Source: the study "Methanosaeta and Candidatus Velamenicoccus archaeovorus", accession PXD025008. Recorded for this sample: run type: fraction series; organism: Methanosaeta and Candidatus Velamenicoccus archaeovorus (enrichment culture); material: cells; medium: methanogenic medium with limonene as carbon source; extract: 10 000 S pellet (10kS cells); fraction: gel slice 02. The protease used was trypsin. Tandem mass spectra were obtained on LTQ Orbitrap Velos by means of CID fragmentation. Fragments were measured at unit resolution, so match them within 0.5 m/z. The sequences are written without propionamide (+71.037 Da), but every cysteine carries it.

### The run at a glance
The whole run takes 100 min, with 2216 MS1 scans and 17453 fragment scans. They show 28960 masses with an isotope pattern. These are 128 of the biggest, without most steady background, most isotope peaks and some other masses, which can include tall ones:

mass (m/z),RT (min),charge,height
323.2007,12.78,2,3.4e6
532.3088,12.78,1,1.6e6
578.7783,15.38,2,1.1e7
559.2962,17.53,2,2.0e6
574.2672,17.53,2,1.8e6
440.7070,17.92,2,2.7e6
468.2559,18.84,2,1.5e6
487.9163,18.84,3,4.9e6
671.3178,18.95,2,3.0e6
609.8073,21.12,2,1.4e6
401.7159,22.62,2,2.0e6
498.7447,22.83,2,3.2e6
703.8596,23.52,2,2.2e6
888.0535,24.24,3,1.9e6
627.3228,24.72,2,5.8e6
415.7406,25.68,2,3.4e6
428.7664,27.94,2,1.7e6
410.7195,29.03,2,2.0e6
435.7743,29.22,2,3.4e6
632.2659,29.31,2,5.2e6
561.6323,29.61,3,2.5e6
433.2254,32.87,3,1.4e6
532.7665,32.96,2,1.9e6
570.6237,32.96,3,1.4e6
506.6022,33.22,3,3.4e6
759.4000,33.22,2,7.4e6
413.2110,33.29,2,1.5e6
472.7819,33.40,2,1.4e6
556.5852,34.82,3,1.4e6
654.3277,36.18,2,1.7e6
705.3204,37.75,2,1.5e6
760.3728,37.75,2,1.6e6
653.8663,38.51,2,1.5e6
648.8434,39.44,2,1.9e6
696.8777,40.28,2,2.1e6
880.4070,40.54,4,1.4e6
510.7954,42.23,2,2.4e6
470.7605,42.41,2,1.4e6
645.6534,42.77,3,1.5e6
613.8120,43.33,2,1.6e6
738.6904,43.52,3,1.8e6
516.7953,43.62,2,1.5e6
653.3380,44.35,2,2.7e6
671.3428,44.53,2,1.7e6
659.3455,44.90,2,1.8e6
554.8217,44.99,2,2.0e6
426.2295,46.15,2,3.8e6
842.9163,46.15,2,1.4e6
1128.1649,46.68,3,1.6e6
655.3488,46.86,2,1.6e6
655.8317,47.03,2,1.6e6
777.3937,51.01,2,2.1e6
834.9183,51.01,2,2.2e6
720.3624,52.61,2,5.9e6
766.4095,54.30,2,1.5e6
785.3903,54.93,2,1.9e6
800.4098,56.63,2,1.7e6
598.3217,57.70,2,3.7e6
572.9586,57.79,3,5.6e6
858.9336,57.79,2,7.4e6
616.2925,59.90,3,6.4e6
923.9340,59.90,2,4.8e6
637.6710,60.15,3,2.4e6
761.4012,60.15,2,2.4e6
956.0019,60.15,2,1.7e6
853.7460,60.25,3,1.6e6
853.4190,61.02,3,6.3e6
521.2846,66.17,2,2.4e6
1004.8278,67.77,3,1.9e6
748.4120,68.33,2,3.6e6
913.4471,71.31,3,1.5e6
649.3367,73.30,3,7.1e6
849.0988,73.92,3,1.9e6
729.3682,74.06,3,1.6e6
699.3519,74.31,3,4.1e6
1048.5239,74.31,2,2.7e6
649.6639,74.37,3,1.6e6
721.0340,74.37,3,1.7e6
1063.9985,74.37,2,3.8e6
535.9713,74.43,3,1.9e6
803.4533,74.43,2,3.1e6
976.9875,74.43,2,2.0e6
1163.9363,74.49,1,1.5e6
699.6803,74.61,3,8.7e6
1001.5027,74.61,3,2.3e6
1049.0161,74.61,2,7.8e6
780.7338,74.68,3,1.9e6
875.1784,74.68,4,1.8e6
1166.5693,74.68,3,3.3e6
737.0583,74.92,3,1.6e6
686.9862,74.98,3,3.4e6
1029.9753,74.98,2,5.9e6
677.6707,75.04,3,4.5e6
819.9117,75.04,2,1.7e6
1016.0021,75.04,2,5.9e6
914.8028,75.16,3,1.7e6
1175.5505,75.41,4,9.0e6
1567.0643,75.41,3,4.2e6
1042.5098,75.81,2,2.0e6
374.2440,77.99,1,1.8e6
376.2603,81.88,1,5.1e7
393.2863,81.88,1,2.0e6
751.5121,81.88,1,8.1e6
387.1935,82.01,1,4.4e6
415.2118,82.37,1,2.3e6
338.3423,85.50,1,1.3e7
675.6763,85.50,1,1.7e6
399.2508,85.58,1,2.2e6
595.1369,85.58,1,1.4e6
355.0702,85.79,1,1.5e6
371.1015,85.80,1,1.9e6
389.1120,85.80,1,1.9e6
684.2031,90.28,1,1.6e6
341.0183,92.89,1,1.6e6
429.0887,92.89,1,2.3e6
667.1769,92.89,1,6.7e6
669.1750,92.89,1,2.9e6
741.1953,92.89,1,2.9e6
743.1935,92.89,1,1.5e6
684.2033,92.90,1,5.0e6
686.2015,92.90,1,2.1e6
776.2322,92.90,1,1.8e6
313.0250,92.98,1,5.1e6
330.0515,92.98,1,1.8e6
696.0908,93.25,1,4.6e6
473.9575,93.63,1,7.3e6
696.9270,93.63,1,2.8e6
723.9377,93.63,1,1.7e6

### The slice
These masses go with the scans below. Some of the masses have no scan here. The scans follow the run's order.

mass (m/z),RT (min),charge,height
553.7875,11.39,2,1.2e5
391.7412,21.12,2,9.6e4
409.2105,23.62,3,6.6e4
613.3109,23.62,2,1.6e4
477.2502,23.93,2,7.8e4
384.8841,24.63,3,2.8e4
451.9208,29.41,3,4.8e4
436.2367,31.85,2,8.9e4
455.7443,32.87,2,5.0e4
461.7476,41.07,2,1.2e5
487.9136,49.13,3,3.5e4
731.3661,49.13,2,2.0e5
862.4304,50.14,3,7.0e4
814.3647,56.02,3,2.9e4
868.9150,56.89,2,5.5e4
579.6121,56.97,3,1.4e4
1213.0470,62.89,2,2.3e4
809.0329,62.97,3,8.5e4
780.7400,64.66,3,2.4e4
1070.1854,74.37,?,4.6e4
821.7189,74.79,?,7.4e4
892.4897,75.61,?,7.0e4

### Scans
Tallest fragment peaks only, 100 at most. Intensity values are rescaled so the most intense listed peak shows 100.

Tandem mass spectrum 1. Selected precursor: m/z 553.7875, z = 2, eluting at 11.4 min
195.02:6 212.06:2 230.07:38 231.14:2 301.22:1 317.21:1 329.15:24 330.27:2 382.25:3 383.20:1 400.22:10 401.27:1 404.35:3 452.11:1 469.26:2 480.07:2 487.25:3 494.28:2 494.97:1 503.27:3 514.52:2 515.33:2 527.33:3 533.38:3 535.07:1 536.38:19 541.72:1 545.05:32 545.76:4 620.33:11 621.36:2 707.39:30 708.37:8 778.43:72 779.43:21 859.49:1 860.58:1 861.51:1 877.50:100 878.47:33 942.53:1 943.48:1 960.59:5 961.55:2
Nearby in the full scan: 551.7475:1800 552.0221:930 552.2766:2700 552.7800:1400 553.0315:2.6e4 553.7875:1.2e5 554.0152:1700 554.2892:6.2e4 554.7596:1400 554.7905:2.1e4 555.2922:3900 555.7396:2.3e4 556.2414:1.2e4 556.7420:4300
What it could be:
#1 TQVASSESAVK, probability 99%
Marked peaks: 317.21 (y3) | 404.35 (y4) | 533.38 (y5) | 620.33 (y6) | 707.39 (y7) | 778.43 (y8) | 877.50 (y9) | 503.27 (y10 2+) | 230.07 (b2) | 329.15 (b3) | 400.22 (b4) | 487.25 (b5) | 960.59 (b10) | 382.25 (b4-H2O) | 545.05 (p-H2O 2+) | 401.27 (b4 isotope) | 621.36 (y6 isotope) | 708.37 (y7 isotope) | 779.43 (y8 isotope) | 878.47 (y9 isotope) | 961.55 (b10 isotope)

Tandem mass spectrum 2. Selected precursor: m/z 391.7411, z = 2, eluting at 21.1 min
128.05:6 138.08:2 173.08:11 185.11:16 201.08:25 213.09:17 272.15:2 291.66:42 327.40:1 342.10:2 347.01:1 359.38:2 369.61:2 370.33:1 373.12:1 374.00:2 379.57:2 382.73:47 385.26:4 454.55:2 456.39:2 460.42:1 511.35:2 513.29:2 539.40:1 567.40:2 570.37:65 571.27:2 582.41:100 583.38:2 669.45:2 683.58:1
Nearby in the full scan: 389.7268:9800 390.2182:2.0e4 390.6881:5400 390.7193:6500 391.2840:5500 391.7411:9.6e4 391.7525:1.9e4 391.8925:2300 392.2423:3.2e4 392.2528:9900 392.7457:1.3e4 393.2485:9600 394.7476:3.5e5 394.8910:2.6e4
What it could be: none found

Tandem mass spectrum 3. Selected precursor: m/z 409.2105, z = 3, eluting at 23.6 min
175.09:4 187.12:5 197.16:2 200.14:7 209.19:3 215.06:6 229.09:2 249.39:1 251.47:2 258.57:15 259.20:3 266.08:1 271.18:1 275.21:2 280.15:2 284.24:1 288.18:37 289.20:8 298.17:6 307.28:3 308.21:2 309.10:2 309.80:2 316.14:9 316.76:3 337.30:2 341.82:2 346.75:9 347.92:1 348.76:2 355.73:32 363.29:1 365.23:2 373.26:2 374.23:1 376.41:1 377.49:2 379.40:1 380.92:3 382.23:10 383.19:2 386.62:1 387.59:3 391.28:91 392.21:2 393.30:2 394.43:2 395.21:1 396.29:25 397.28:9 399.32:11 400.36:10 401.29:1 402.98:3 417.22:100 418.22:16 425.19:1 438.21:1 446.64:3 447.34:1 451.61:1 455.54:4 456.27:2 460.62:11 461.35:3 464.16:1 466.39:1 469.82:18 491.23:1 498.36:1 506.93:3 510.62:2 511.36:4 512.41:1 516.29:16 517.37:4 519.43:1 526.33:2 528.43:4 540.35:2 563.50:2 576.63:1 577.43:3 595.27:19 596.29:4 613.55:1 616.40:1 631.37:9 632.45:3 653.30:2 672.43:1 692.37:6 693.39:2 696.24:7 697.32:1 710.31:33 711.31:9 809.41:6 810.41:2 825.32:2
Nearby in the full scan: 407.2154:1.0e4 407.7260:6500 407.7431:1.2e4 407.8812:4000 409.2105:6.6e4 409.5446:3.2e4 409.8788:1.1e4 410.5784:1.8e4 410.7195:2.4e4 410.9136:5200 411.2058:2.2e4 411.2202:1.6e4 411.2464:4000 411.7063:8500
What it could be:
#1 GIHTGEDVELR, probability 99%
Marked peaks: 175.09 (y1) | 288.18 (y2) | 417.22 (y3) | 516.29 (y4) | 258.57 (y4 2+) | 631.37 (y5) | 316.14 (y5 2+) | 380.92 (y6 2+) | 528.43 (y9 2+) | 595.27 (b6) | 298.17 (b6 2+) | 710.31 (b7) | 355.73 (b7 2+) | 809.41 (b8) | 469.82 (b9 2+) | 526.33 (b10 2+) | 399.32 (y3-H2O) | 391.28 (b4-H2O) | 396.29 (b8-H2O 2+) | 460.62 (b9-H2O 2+) | 280.15 (a3) | 346.75 (b7-H2O 2+ or y9-H2O 3+) | 392.21 (b4-H2O isotope) | 418.22 (y3 isotope) | 517.37 (y4 isotope) | 596.29 (b6 isotope) | 632.45 (y5 isotope) | 711.31 (b7 isotope) | 810.41 (b8 isotope)

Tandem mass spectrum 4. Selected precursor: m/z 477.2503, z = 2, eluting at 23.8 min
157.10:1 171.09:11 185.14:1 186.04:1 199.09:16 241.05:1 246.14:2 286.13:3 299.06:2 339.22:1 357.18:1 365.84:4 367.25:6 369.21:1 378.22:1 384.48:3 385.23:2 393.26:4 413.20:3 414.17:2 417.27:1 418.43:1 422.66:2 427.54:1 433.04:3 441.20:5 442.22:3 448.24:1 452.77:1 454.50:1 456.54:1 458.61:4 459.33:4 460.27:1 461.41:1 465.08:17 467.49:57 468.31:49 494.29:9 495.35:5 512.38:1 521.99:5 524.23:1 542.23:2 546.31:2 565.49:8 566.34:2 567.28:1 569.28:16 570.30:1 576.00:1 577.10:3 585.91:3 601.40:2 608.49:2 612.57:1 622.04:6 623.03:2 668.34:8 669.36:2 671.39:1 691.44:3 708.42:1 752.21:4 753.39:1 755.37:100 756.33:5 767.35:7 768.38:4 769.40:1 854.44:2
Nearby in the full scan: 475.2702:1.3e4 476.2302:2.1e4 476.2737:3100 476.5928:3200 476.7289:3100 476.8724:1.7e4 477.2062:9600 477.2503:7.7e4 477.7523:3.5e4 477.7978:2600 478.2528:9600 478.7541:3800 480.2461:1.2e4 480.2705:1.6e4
What it could be:
#1 VVSVGDYSK, probability 99%
Marked peaks: 569.28 (y5) | 668.34 (y6) | 755.37 (y7) | 199.09 (b2) | 286.13 (b3) | 385.23 (b4) | 494.29 (y4-H2O) | 367.25 (b4-H2O) | 171.09 (a2) | 570.30 (y5 isotope) | 669.36 (y6 isotope) | 756.33 (y7 isotope)

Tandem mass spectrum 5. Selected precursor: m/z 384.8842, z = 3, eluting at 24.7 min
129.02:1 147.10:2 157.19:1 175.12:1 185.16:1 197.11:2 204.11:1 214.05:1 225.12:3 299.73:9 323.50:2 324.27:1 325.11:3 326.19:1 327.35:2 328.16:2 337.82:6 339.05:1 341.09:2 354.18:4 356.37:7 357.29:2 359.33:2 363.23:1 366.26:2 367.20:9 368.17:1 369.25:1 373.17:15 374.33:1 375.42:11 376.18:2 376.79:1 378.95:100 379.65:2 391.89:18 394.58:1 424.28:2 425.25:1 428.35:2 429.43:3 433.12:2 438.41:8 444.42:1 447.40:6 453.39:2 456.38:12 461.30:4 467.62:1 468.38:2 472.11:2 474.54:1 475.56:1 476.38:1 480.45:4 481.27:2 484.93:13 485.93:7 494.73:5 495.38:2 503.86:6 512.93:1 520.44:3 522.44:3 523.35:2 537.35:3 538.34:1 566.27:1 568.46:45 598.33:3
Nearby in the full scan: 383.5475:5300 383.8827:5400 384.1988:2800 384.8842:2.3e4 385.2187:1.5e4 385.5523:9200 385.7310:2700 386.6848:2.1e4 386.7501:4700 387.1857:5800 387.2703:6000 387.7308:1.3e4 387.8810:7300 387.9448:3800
What it could be:
#1 QLEALHNSLK, probability 99%
Marked peaks: 461.30 (y4) | 598.33 (y5) | 299.73 (y5 2+) | 356.37 (y6 2+) | 391.89 (y7 2+) | 456.38 (y8 2+) | 225.12 (b2-NH3) | 354.18 (b3-NH3) | 424.28 (b4-H2O) | 378.95 (p-H2O 3+)

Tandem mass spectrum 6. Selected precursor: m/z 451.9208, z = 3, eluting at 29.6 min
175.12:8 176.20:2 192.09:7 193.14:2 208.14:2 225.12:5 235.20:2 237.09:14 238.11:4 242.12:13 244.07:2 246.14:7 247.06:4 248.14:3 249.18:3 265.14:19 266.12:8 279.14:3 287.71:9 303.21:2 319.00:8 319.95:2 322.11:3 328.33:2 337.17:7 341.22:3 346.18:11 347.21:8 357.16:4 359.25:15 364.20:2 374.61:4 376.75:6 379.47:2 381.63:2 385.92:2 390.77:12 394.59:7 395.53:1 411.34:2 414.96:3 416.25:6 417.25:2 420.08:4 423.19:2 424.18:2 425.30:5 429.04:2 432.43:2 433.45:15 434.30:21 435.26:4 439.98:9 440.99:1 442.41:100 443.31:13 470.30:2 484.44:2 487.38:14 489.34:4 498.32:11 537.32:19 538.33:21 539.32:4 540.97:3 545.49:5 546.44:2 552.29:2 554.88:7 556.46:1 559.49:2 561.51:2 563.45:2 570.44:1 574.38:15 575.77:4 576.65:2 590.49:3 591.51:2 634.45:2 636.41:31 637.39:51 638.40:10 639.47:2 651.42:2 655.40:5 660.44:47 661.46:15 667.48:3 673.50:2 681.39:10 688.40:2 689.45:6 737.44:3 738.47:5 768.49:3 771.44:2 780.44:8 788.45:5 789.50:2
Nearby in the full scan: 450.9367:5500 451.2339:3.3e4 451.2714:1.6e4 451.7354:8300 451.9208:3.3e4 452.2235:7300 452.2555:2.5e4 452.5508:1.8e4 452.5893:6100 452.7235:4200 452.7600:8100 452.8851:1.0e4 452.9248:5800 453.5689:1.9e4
What it could be:
#1 LTHSLEVSQIAR, probability 99%
Marked peaks: 175.12 (y1) | 246.14 (y2) | 359.25 (y3) | 487.38 (y4) | 574.38 (y5) | 287.71 (y5 2+) | 673.50 (y6) | 681.39 (b6) | 780.44 (b7) | 390.77 (b7 2+) | 434.30 (b8 2+) | 498.32 (b9 2+)

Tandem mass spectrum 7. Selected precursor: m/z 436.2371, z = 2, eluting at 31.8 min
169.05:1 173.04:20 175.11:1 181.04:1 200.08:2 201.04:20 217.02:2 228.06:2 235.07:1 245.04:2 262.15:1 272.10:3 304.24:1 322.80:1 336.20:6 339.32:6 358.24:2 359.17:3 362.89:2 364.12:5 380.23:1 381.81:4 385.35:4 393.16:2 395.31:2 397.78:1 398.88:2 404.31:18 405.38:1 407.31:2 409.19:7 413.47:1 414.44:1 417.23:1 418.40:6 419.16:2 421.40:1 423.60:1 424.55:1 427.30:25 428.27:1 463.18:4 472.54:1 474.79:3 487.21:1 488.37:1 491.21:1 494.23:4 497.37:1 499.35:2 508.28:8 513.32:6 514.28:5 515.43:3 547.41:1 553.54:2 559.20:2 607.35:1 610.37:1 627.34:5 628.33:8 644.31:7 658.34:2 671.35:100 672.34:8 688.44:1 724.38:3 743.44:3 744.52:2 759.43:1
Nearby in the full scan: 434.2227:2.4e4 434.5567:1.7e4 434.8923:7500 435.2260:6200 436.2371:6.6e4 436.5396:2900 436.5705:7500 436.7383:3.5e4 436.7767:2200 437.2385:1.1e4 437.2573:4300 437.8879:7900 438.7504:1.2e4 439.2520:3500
What it could be:
#1 TVYVFSR, probability 99%
Marked peaks: 409.19 (y3) | 508.28 (y4) | 671.35 (y5) | 201.04 (b2) | 364.12 (b3) | 463.18 (b4) | 245.04 (y2-NH3) | 173.04 (a2) | 427.30 (p-H2O 2+) | 672.34 (y5 isotope)

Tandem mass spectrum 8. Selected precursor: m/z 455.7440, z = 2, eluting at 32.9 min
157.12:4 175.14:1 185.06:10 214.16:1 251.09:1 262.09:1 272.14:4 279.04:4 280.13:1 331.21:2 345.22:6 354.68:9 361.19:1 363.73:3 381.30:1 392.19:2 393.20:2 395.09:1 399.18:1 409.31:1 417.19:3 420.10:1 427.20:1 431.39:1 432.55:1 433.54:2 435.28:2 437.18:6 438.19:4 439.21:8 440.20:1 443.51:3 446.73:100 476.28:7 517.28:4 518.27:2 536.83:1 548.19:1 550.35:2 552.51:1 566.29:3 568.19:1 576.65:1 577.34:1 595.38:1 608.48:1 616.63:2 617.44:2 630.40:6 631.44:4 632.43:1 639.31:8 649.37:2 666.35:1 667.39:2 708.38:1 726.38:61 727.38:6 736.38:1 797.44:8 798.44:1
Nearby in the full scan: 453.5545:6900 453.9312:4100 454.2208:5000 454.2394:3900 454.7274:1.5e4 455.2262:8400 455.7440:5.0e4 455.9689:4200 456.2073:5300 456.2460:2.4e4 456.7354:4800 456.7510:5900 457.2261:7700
What it could be:
#1 IASYMGLR, probability 99%
Marked peaks: 345.22 (y3) | 476.28 (y4) | 639.31 (y5) | 726.38 (y6) | 363.73 (y6 2+) | 797.44 (y7) | 185.06 (b2) | 272.14 (b3) | 566.29 (b5) | 354.68 (y6-H2O 2+) | 417.19 (b4-H2O) | 446.73 (p-H2O 2+) | 727.38 (y6 isotope) | 798.44 (y7 isotope)

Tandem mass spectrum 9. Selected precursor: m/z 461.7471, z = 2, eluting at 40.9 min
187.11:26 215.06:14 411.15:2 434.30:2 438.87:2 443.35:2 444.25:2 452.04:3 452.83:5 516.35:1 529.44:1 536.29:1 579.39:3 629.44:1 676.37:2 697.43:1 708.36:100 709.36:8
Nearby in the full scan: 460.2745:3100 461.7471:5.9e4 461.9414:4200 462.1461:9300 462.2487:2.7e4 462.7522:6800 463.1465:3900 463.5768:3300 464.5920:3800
What it could be:
#1 TIGDEFIK, probability 99%
Marked peaks: 708.36 (y6) | 215.06 (b2) | 187.11 (a2) | 452.83 (p-H2O 2+) | 709.36 (y6 isotope)

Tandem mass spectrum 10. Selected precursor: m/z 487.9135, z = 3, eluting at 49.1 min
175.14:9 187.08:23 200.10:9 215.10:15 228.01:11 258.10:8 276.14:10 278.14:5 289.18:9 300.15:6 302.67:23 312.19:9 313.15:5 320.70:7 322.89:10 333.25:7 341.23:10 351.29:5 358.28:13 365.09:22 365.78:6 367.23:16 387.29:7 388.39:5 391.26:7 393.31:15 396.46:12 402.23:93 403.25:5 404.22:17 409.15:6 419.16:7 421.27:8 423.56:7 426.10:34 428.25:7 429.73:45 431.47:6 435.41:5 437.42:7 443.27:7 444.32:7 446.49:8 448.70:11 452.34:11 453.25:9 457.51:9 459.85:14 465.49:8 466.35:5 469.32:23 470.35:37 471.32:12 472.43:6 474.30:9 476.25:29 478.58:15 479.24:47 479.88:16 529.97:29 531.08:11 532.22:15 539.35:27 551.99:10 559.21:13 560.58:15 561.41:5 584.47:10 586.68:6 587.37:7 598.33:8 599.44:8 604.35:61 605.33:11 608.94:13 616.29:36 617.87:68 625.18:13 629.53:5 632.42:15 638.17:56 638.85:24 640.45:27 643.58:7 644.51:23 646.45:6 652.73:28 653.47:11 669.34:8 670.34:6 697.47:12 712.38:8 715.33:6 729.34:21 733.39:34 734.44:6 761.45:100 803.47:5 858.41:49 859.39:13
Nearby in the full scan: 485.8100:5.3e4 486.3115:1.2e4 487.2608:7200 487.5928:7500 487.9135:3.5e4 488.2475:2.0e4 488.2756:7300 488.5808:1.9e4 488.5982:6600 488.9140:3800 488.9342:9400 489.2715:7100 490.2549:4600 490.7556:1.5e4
What it could be:
#1 NIEAMGLEISQEK, probability 99%
Marked peaks: 276.14 (y2) | 404.22 (y3) | 604.35 (y5) | 733.39 (y6) | 367.23 (y6 2+) | 452.34 (y8 2+) | 617.87 (y11 2+) | 428.25 (b4) | 559.21 (b5) | 616.29 (b6) | 729.34 (b7) | 365.09 (b7 2+) | 858.41 (b8) | 429.73 (b8 2+) | 529.97 (b10 2+) | 715.33 (y6-H2O) | 200.10 (a2) | 605.33 (y5 isotope) | 734.44 (y6 isotope) | 859.39 (b8 isotope)

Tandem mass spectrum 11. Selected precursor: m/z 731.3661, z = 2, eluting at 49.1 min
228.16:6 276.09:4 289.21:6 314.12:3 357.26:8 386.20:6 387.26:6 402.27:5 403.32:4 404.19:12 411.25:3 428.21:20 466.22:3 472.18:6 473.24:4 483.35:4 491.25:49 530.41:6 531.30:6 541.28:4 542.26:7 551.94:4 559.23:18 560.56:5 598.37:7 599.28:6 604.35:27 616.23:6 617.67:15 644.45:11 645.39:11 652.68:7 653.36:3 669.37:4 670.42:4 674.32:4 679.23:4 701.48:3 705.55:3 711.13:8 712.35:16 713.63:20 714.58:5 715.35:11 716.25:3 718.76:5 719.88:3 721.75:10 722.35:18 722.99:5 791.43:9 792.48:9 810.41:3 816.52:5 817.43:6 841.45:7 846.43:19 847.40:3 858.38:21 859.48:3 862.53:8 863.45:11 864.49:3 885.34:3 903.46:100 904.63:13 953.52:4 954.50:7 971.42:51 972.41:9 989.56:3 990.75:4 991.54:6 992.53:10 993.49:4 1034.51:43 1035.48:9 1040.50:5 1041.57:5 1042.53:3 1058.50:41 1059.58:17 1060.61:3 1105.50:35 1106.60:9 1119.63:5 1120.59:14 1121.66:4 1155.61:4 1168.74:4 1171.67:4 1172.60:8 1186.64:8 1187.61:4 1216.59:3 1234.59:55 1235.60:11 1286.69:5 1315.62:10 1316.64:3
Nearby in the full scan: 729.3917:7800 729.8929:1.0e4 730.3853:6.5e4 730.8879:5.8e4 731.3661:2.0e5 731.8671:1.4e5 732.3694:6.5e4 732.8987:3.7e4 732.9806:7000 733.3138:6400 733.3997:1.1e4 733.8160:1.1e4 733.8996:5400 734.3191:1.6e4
Same neutral mass as scan 10, at another charge and at about the same time. Shared peaks include scan 10's b4, b5, b6, b8, y2, y3 and y5.
What it could be:
#1 NIEAMGLEISQEK, probability 99%
Marked peaks: 276.09 (y2) | 404.19 (y3) | 491.25 (y4) | 604.35 (y5) | 846.43 (y7) | 903.46 (y8) | 1034.51 (y9) | 1105.50 (y10) | 1234.59 (y11) | 674.32 (y12 2+) | 228.16 (b2) | 357.26 (b3) | 428.21 (b4) | 559.23 (b5) | 616.23 (b6) | 858.38 (b8) | 971.42 (b9) | 1058.50 (b10) | 1186.64 (b11) | 1315.62 (b12) | 386.20 (y3-H2O) | 715.35 (y6-H2O) | 1216.59 (y11-H2O) | 411.25 (b4-NH3) | 541.28 (b5-H2O) | 542.26 (b5-NH3) | 712.35 (b7-NH3) | 841.45 (b8-NH3) | 953.52 (b9-H2O) | 954.50 (b9-NH3) | 1040.50 (b10-H2O) | 1041.57 (b10-NH3) | 722.35 (p-H2O 2+) | 847.40 (y7 isotope) | 859.48 (b8 isotope) | 904.63 (y8 isotope) | 972.41 (b9 isotope) | 1035.48 (y9 isotope) | 1042.53 (b10-NH3 isotope) | 1059.58 (b10 isotope) | 1106.60 (y10 isotope) | 1187.61 (b11 isotope) | 1235.60 (y11 isotope) | 1316.64 (b12 isotope)

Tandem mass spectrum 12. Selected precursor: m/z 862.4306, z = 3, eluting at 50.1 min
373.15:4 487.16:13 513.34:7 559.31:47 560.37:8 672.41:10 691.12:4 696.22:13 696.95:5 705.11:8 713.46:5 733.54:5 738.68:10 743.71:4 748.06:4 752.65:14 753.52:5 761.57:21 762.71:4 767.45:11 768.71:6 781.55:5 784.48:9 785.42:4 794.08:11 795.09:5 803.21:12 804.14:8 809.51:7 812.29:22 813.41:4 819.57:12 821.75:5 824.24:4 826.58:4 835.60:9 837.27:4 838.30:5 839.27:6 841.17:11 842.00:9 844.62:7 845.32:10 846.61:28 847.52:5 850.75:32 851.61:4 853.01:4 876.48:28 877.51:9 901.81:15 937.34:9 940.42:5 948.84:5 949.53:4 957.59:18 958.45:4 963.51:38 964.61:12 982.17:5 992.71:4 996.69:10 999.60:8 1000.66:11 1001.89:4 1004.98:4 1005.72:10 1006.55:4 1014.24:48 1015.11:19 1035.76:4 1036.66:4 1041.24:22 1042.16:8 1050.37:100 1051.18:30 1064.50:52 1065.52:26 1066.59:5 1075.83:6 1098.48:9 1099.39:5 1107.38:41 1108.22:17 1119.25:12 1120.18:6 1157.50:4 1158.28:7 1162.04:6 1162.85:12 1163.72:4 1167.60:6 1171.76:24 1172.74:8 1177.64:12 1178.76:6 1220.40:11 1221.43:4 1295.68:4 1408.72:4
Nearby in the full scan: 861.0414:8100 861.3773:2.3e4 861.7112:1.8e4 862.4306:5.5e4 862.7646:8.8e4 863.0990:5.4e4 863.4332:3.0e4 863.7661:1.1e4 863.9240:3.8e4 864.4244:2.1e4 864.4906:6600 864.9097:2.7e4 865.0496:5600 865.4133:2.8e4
What it could be:
#1 NEENPEASKPAQLLTSGM(ox)IPLSDK, probability 99%
Marked peaks: 559.31 (y5) | 672.41 (y6) | 819.57 (y7) | 876.48 (y8) | 963.51 (y9) | 1064.50 (y10) | 1177.64 (y11) | 794.08 (y15 2+) | 901.81 (y17 2+) | 937.34 (y18 2+) | 1050.37 (y20 2+) | 1107.38 (y21 2+) | 738.68 (y21 3+) | 1171.76 (y22 2+) | 373.15 (b3) | 487.16 (b4) | 1167.60 (b11) | 1295.68 (b12) | 1408.72 (b13) | 761.57 (b14 2+) | 812.29 (b15 2+) | 957.59 (b18 2+) | 1014.24 (b19 2+) | 1119.25 (b21 2+) | 1220.40 (b23 2+) | 1041.24 (y20-H2O 2+) | 696.22 (b6-NH3) | 846.61 (b16-H2O 2+) | 1162.85 (b22 2+ or y22-H2O 2+) | 560.37 (y5 isotope) | 877.51 (y8 isotope) | 964.61 (y9 isotope) | 1065.52 (y10 isotope) | 1178.76 (y11 isotope)

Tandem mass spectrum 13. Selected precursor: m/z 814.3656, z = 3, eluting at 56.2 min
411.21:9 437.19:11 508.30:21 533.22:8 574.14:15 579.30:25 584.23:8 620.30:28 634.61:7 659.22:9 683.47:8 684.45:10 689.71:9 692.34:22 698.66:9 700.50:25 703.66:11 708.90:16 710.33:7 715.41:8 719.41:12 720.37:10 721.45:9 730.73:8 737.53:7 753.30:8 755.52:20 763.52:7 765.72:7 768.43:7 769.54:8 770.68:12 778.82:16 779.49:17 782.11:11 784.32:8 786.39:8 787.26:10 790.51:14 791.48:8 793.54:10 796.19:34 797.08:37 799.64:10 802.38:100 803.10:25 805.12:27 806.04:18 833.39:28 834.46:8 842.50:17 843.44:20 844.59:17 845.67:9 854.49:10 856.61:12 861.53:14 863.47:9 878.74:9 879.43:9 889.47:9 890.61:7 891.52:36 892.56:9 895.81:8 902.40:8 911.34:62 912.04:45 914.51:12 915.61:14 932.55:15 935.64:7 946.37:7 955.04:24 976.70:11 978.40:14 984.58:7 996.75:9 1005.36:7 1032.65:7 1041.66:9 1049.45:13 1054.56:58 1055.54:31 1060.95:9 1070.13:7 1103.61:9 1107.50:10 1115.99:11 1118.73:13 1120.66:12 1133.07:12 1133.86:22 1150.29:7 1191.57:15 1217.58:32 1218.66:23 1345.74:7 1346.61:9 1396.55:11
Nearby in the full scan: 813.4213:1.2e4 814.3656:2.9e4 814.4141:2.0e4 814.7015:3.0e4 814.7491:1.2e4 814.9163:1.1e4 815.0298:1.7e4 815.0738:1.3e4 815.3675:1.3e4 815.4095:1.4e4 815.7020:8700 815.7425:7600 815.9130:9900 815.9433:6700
What it could be:
#1 INEDM(ox)LMDESSDIVNVSTEQR, probability 80%
#2 INEDMLM(ox)DESSDIVNVSTEQR, probability 10%
The fragments leave the site open.
Marked peaks (best match): 533.22 (y4) | 620.30 (y5) | 719.41 (y6) | 833.39 (y7) | 932.55 (y8) | 912.04 (y16 2+) | 863.47 (b7) | 978.40 (b8) | 1396.55 (b12) | 755.52 (b13 2+) | 805.12 (b14 2+) | 911.34 (b16 2+) | 955.04 (b17 2+) | 1005.36 (b18 2+) | 1070.13 (b19 2+) | 914.51 (y8-H2O) | 715.41 (b6-NH3) | 796.19 (b14-H2O 2+) | 902.40 (b16-H2O 2+) | 1107.50 (b9 or y19 2+) | 834.46 (y7 isotope)

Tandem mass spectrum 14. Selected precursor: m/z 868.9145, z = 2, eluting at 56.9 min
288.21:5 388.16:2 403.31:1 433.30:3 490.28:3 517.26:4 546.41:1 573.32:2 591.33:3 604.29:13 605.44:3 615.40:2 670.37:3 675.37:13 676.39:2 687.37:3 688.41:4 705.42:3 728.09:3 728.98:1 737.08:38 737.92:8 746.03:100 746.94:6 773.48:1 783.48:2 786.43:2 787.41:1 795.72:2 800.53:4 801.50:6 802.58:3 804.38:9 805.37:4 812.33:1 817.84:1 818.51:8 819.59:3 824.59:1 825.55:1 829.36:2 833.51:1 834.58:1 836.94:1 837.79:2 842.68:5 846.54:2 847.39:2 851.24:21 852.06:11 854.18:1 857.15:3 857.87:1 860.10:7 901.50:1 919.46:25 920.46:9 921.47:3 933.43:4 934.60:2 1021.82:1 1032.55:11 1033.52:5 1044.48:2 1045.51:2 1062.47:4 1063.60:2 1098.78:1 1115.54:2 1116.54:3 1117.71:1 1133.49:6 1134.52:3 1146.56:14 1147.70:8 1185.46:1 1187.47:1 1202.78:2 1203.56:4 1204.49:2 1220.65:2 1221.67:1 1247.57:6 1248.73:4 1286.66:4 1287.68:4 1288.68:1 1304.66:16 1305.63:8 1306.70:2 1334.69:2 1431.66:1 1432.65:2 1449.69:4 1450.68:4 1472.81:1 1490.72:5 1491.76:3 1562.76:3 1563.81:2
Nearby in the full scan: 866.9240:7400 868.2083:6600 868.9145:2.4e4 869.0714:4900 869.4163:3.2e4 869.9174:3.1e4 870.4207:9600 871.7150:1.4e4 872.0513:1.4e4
What it could be:
#1 FVWGTNLDEASNDIR, probability 99%
Marked peaks: 288.21 (y2) | 517.26 (y4) | 604.29 (y5) | 675.37 (y6) | 804.38 (y7) | 919.46 (y8) | 1032.55 (y9) | 1146.56 (y10) | 1247.57 (y11) | 1304.66 (y12) | 1490.72 (y13) | 746.03 (y13 2+) | 433.30 (b3) | 490.28 (b4) | 591.33 (b5) | 705.42 (b6) | 818.51 (b7) | 933.43 (b8) | 1062.47 (b9) | 1133.49 (b10) | 1449.69 (b13) | 1562.76 (b14) | 1286.66 (y12-H2O) | 1287.68 (y12-NH3) | 737.08 (y13-H2O 2+) | 573.32 (b5-H2O) | 687.37 (b6-H2O) | 688.41 (b6-NH3) | 800.53 (b7-H2O) | 801.50 (b7-NH3) | 1044.48 (b9-H2O) | 1115.54 (b10-H2O) | 1116.54 (b10-NH3) | 1203.56 (b11-NH3) | 1432.65 (b13-NH3) | 860.10 (p-H2O 2+) | 605.44 (y5 isotope) | 676.39 (y6 isotope) | 802.58 (b7-NH3 isotope) | 805.37 (y7 isotope) | 819.59 (b7 isotope) | 920.46 (y8 isotope) | 934.60 (b8 isotope) | 1033.52 (y9 isotope) | 1063.60 (b9 isotope) | 1117.71 (b10-NH3 isotope) | 1134.52 (b10 isotope) | 1147.70 (y10 isotope) | 1204.49 (b11-NH3 isotope) | 1248.73 (y11 isotope) | 1288.68 (y12-NH3 isotope) | 1305.63 (y12 isotope) | 1450.68 (b13 isotope) | 1491.76 (y13 isotope) | 1563.81 (b14 isotope)

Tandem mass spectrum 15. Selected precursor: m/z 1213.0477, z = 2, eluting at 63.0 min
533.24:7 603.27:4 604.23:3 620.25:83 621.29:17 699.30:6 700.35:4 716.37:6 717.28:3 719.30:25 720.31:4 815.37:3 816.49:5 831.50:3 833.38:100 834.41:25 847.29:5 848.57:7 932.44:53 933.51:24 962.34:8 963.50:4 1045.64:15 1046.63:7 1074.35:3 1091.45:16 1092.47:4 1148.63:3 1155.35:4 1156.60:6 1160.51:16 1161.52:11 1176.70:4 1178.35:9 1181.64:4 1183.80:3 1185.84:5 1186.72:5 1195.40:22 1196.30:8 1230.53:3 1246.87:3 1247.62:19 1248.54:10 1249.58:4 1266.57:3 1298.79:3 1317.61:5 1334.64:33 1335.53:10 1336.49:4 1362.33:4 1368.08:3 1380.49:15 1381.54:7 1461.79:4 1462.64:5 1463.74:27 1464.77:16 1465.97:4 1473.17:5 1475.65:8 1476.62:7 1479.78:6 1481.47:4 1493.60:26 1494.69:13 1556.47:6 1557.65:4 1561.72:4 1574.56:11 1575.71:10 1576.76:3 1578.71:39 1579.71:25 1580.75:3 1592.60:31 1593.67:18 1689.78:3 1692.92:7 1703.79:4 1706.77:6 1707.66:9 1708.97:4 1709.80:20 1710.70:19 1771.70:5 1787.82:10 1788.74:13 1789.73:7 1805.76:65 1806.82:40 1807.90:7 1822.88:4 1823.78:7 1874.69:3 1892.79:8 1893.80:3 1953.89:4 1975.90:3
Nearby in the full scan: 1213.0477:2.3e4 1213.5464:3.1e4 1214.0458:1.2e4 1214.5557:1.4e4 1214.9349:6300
What it could be:
#1 INEDMLMDESSDIVNVSTEQR, probability 99%
Marked peaks: 533.24 (y4) | 620.25 (y5) | 719.30 (y6) | 833.38 (y7) | 932.44 (y8) | 1045.64 (y9) | 1247.62 (y11) | 1334.64 (y12) | 1463.74 (y13) | 1578.71 (y14) | 1709.80 (y15) | 1822.88 (y16) | 1953.89 (y17) | 1156.60 (y20 2+) | 716.37 (b6) | 847.29 (b7) | 962.34 (b8) | 1091.45 (b9) | 1178.35 (b10) | 1380.49 (b12) | 1493.60 (b13) | 1592.60 (b14) | 1706.77 (b15) | 1805.76 (b16) | 1892.79 (b17) | 815.37 (y7-H2O) | 1230.53 (y11-NH3) | 1317.61 (y12-NH3) | 1561.72 (y14-NH3) | 699.30 (b6-NH3) | 1074.35 (b9-NH3) | 1475.65 (b13-H2O) | 1574.56 (b14-H2O) | 1787.82 (b16-H2O) | 1788.74 (b16-NH3) | 1975.90 (b18-H2O) | 1160.51 (y10 or b10-H2O) | 621.29 (y5 isotope) | 717.28 (b6 isotope) | 720.31 (y6 isotope) | 834.41 (y7 isotope) | 933.51 (y8 isotope) | 963.50 (b8 isotope) | 1046.63 (y9 isotope) | 1092.47 (b9 isotope) | 1248.54 (y11 isotope) | 1335.53 (y12 isotope) | 1381.54 (b12 isotope) | 1464.77 (y13 isotope) | 1494.69 (b13 isotope) | 1575.71 (b14-H2O isotope) | 1579.71 (y14 isotope) | 1593.67 (b14 isotope) | 1710.70 (y15 isotope) | 1789.73 (b16-NH3 isotope) | 1806.82 (b16 isotope) | 1893.80 (b17 isotope)

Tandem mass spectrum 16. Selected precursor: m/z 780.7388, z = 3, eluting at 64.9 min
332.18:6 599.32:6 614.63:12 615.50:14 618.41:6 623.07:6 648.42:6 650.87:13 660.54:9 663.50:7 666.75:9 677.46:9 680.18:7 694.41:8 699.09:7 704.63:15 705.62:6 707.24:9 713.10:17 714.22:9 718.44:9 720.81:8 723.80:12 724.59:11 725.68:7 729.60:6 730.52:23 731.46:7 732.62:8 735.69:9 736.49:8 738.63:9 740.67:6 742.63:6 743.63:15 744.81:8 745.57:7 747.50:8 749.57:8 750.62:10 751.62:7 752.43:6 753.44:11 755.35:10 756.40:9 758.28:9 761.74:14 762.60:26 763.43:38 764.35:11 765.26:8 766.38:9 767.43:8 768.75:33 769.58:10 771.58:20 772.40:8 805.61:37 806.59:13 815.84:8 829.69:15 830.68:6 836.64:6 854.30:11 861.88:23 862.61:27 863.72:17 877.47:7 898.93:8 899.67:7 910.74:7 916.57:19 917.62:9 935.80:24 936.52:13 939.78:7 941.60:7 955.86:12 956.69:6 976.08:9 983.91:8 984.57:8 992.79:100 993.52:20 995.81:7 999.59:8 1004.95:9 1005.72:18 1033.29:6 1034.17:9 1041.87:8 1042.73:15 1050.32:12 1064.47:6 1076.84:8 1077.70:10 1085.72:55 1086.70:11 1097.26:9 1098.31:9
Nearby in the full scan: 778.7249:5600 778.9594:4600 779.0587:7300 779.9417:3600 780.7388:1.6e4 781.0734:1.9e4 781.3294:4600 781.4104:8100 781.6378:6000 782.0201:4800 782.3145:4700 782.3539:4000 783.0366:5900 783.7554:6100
What it could be:
#1 GLSVNFISDYKAESVDALVGQK, probability 99%
Marked peaks: 332.18 (y3) | 615.50 (y6) | 730.52 (y7) | 829.69 (y8) | 916.57 (y9) | 623.07 (y12 2+) | 805.61 (y15 2+) | 935.80 (y17 2+) | 992.79 (y18 2+) | 1085.72 (y20 2+) | 618.41 (b6) | 648.42 (b12 2+) | 713.10 (b13 2+) | 955.86 (b18 2+) | 830.68 (y8 isotope) | 917.62 (y9 isotope)

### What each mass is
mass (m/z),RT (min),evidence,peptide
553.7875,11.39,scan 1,TQVASSESAVK
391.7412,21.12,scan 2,not assigned
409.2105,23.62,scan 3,GIHTGEDVELR
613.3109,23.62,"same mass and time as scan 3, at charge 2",GIHTGEDVELR
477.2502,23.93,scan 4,VVSVGDYSK
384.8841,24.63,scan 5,QLEALHNSLK
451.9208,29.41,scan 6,LTHSLEVSQIAR
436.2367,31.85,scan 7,TVYVFSR
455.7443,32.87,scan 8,IASYMGLR
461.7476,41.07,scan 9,TIGDEFIK
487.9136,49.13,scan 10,NIEAMGLEISQEK
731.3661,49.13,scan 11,NIEAMGLEISQEK
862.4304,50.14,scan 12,NEENPEASKPAQLLTSGM(ox)IPLSDK
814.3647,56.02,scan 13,INEDM(ox)LMDESSDIVNVSTEQR (site uncertain)
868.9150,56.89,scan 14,FVWGTNLDEASNDIR
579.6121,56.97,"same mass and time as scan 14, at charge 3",FVWGTNLDEASNDIR
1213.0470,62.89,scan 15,INEDMLMDESSDIVNVSTEQR
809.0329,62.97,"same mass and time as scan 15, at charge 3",INEDMLMDESSDIVNVSTEQR
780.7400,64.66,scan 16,GLSVNFISDYKAESVDALVGQK
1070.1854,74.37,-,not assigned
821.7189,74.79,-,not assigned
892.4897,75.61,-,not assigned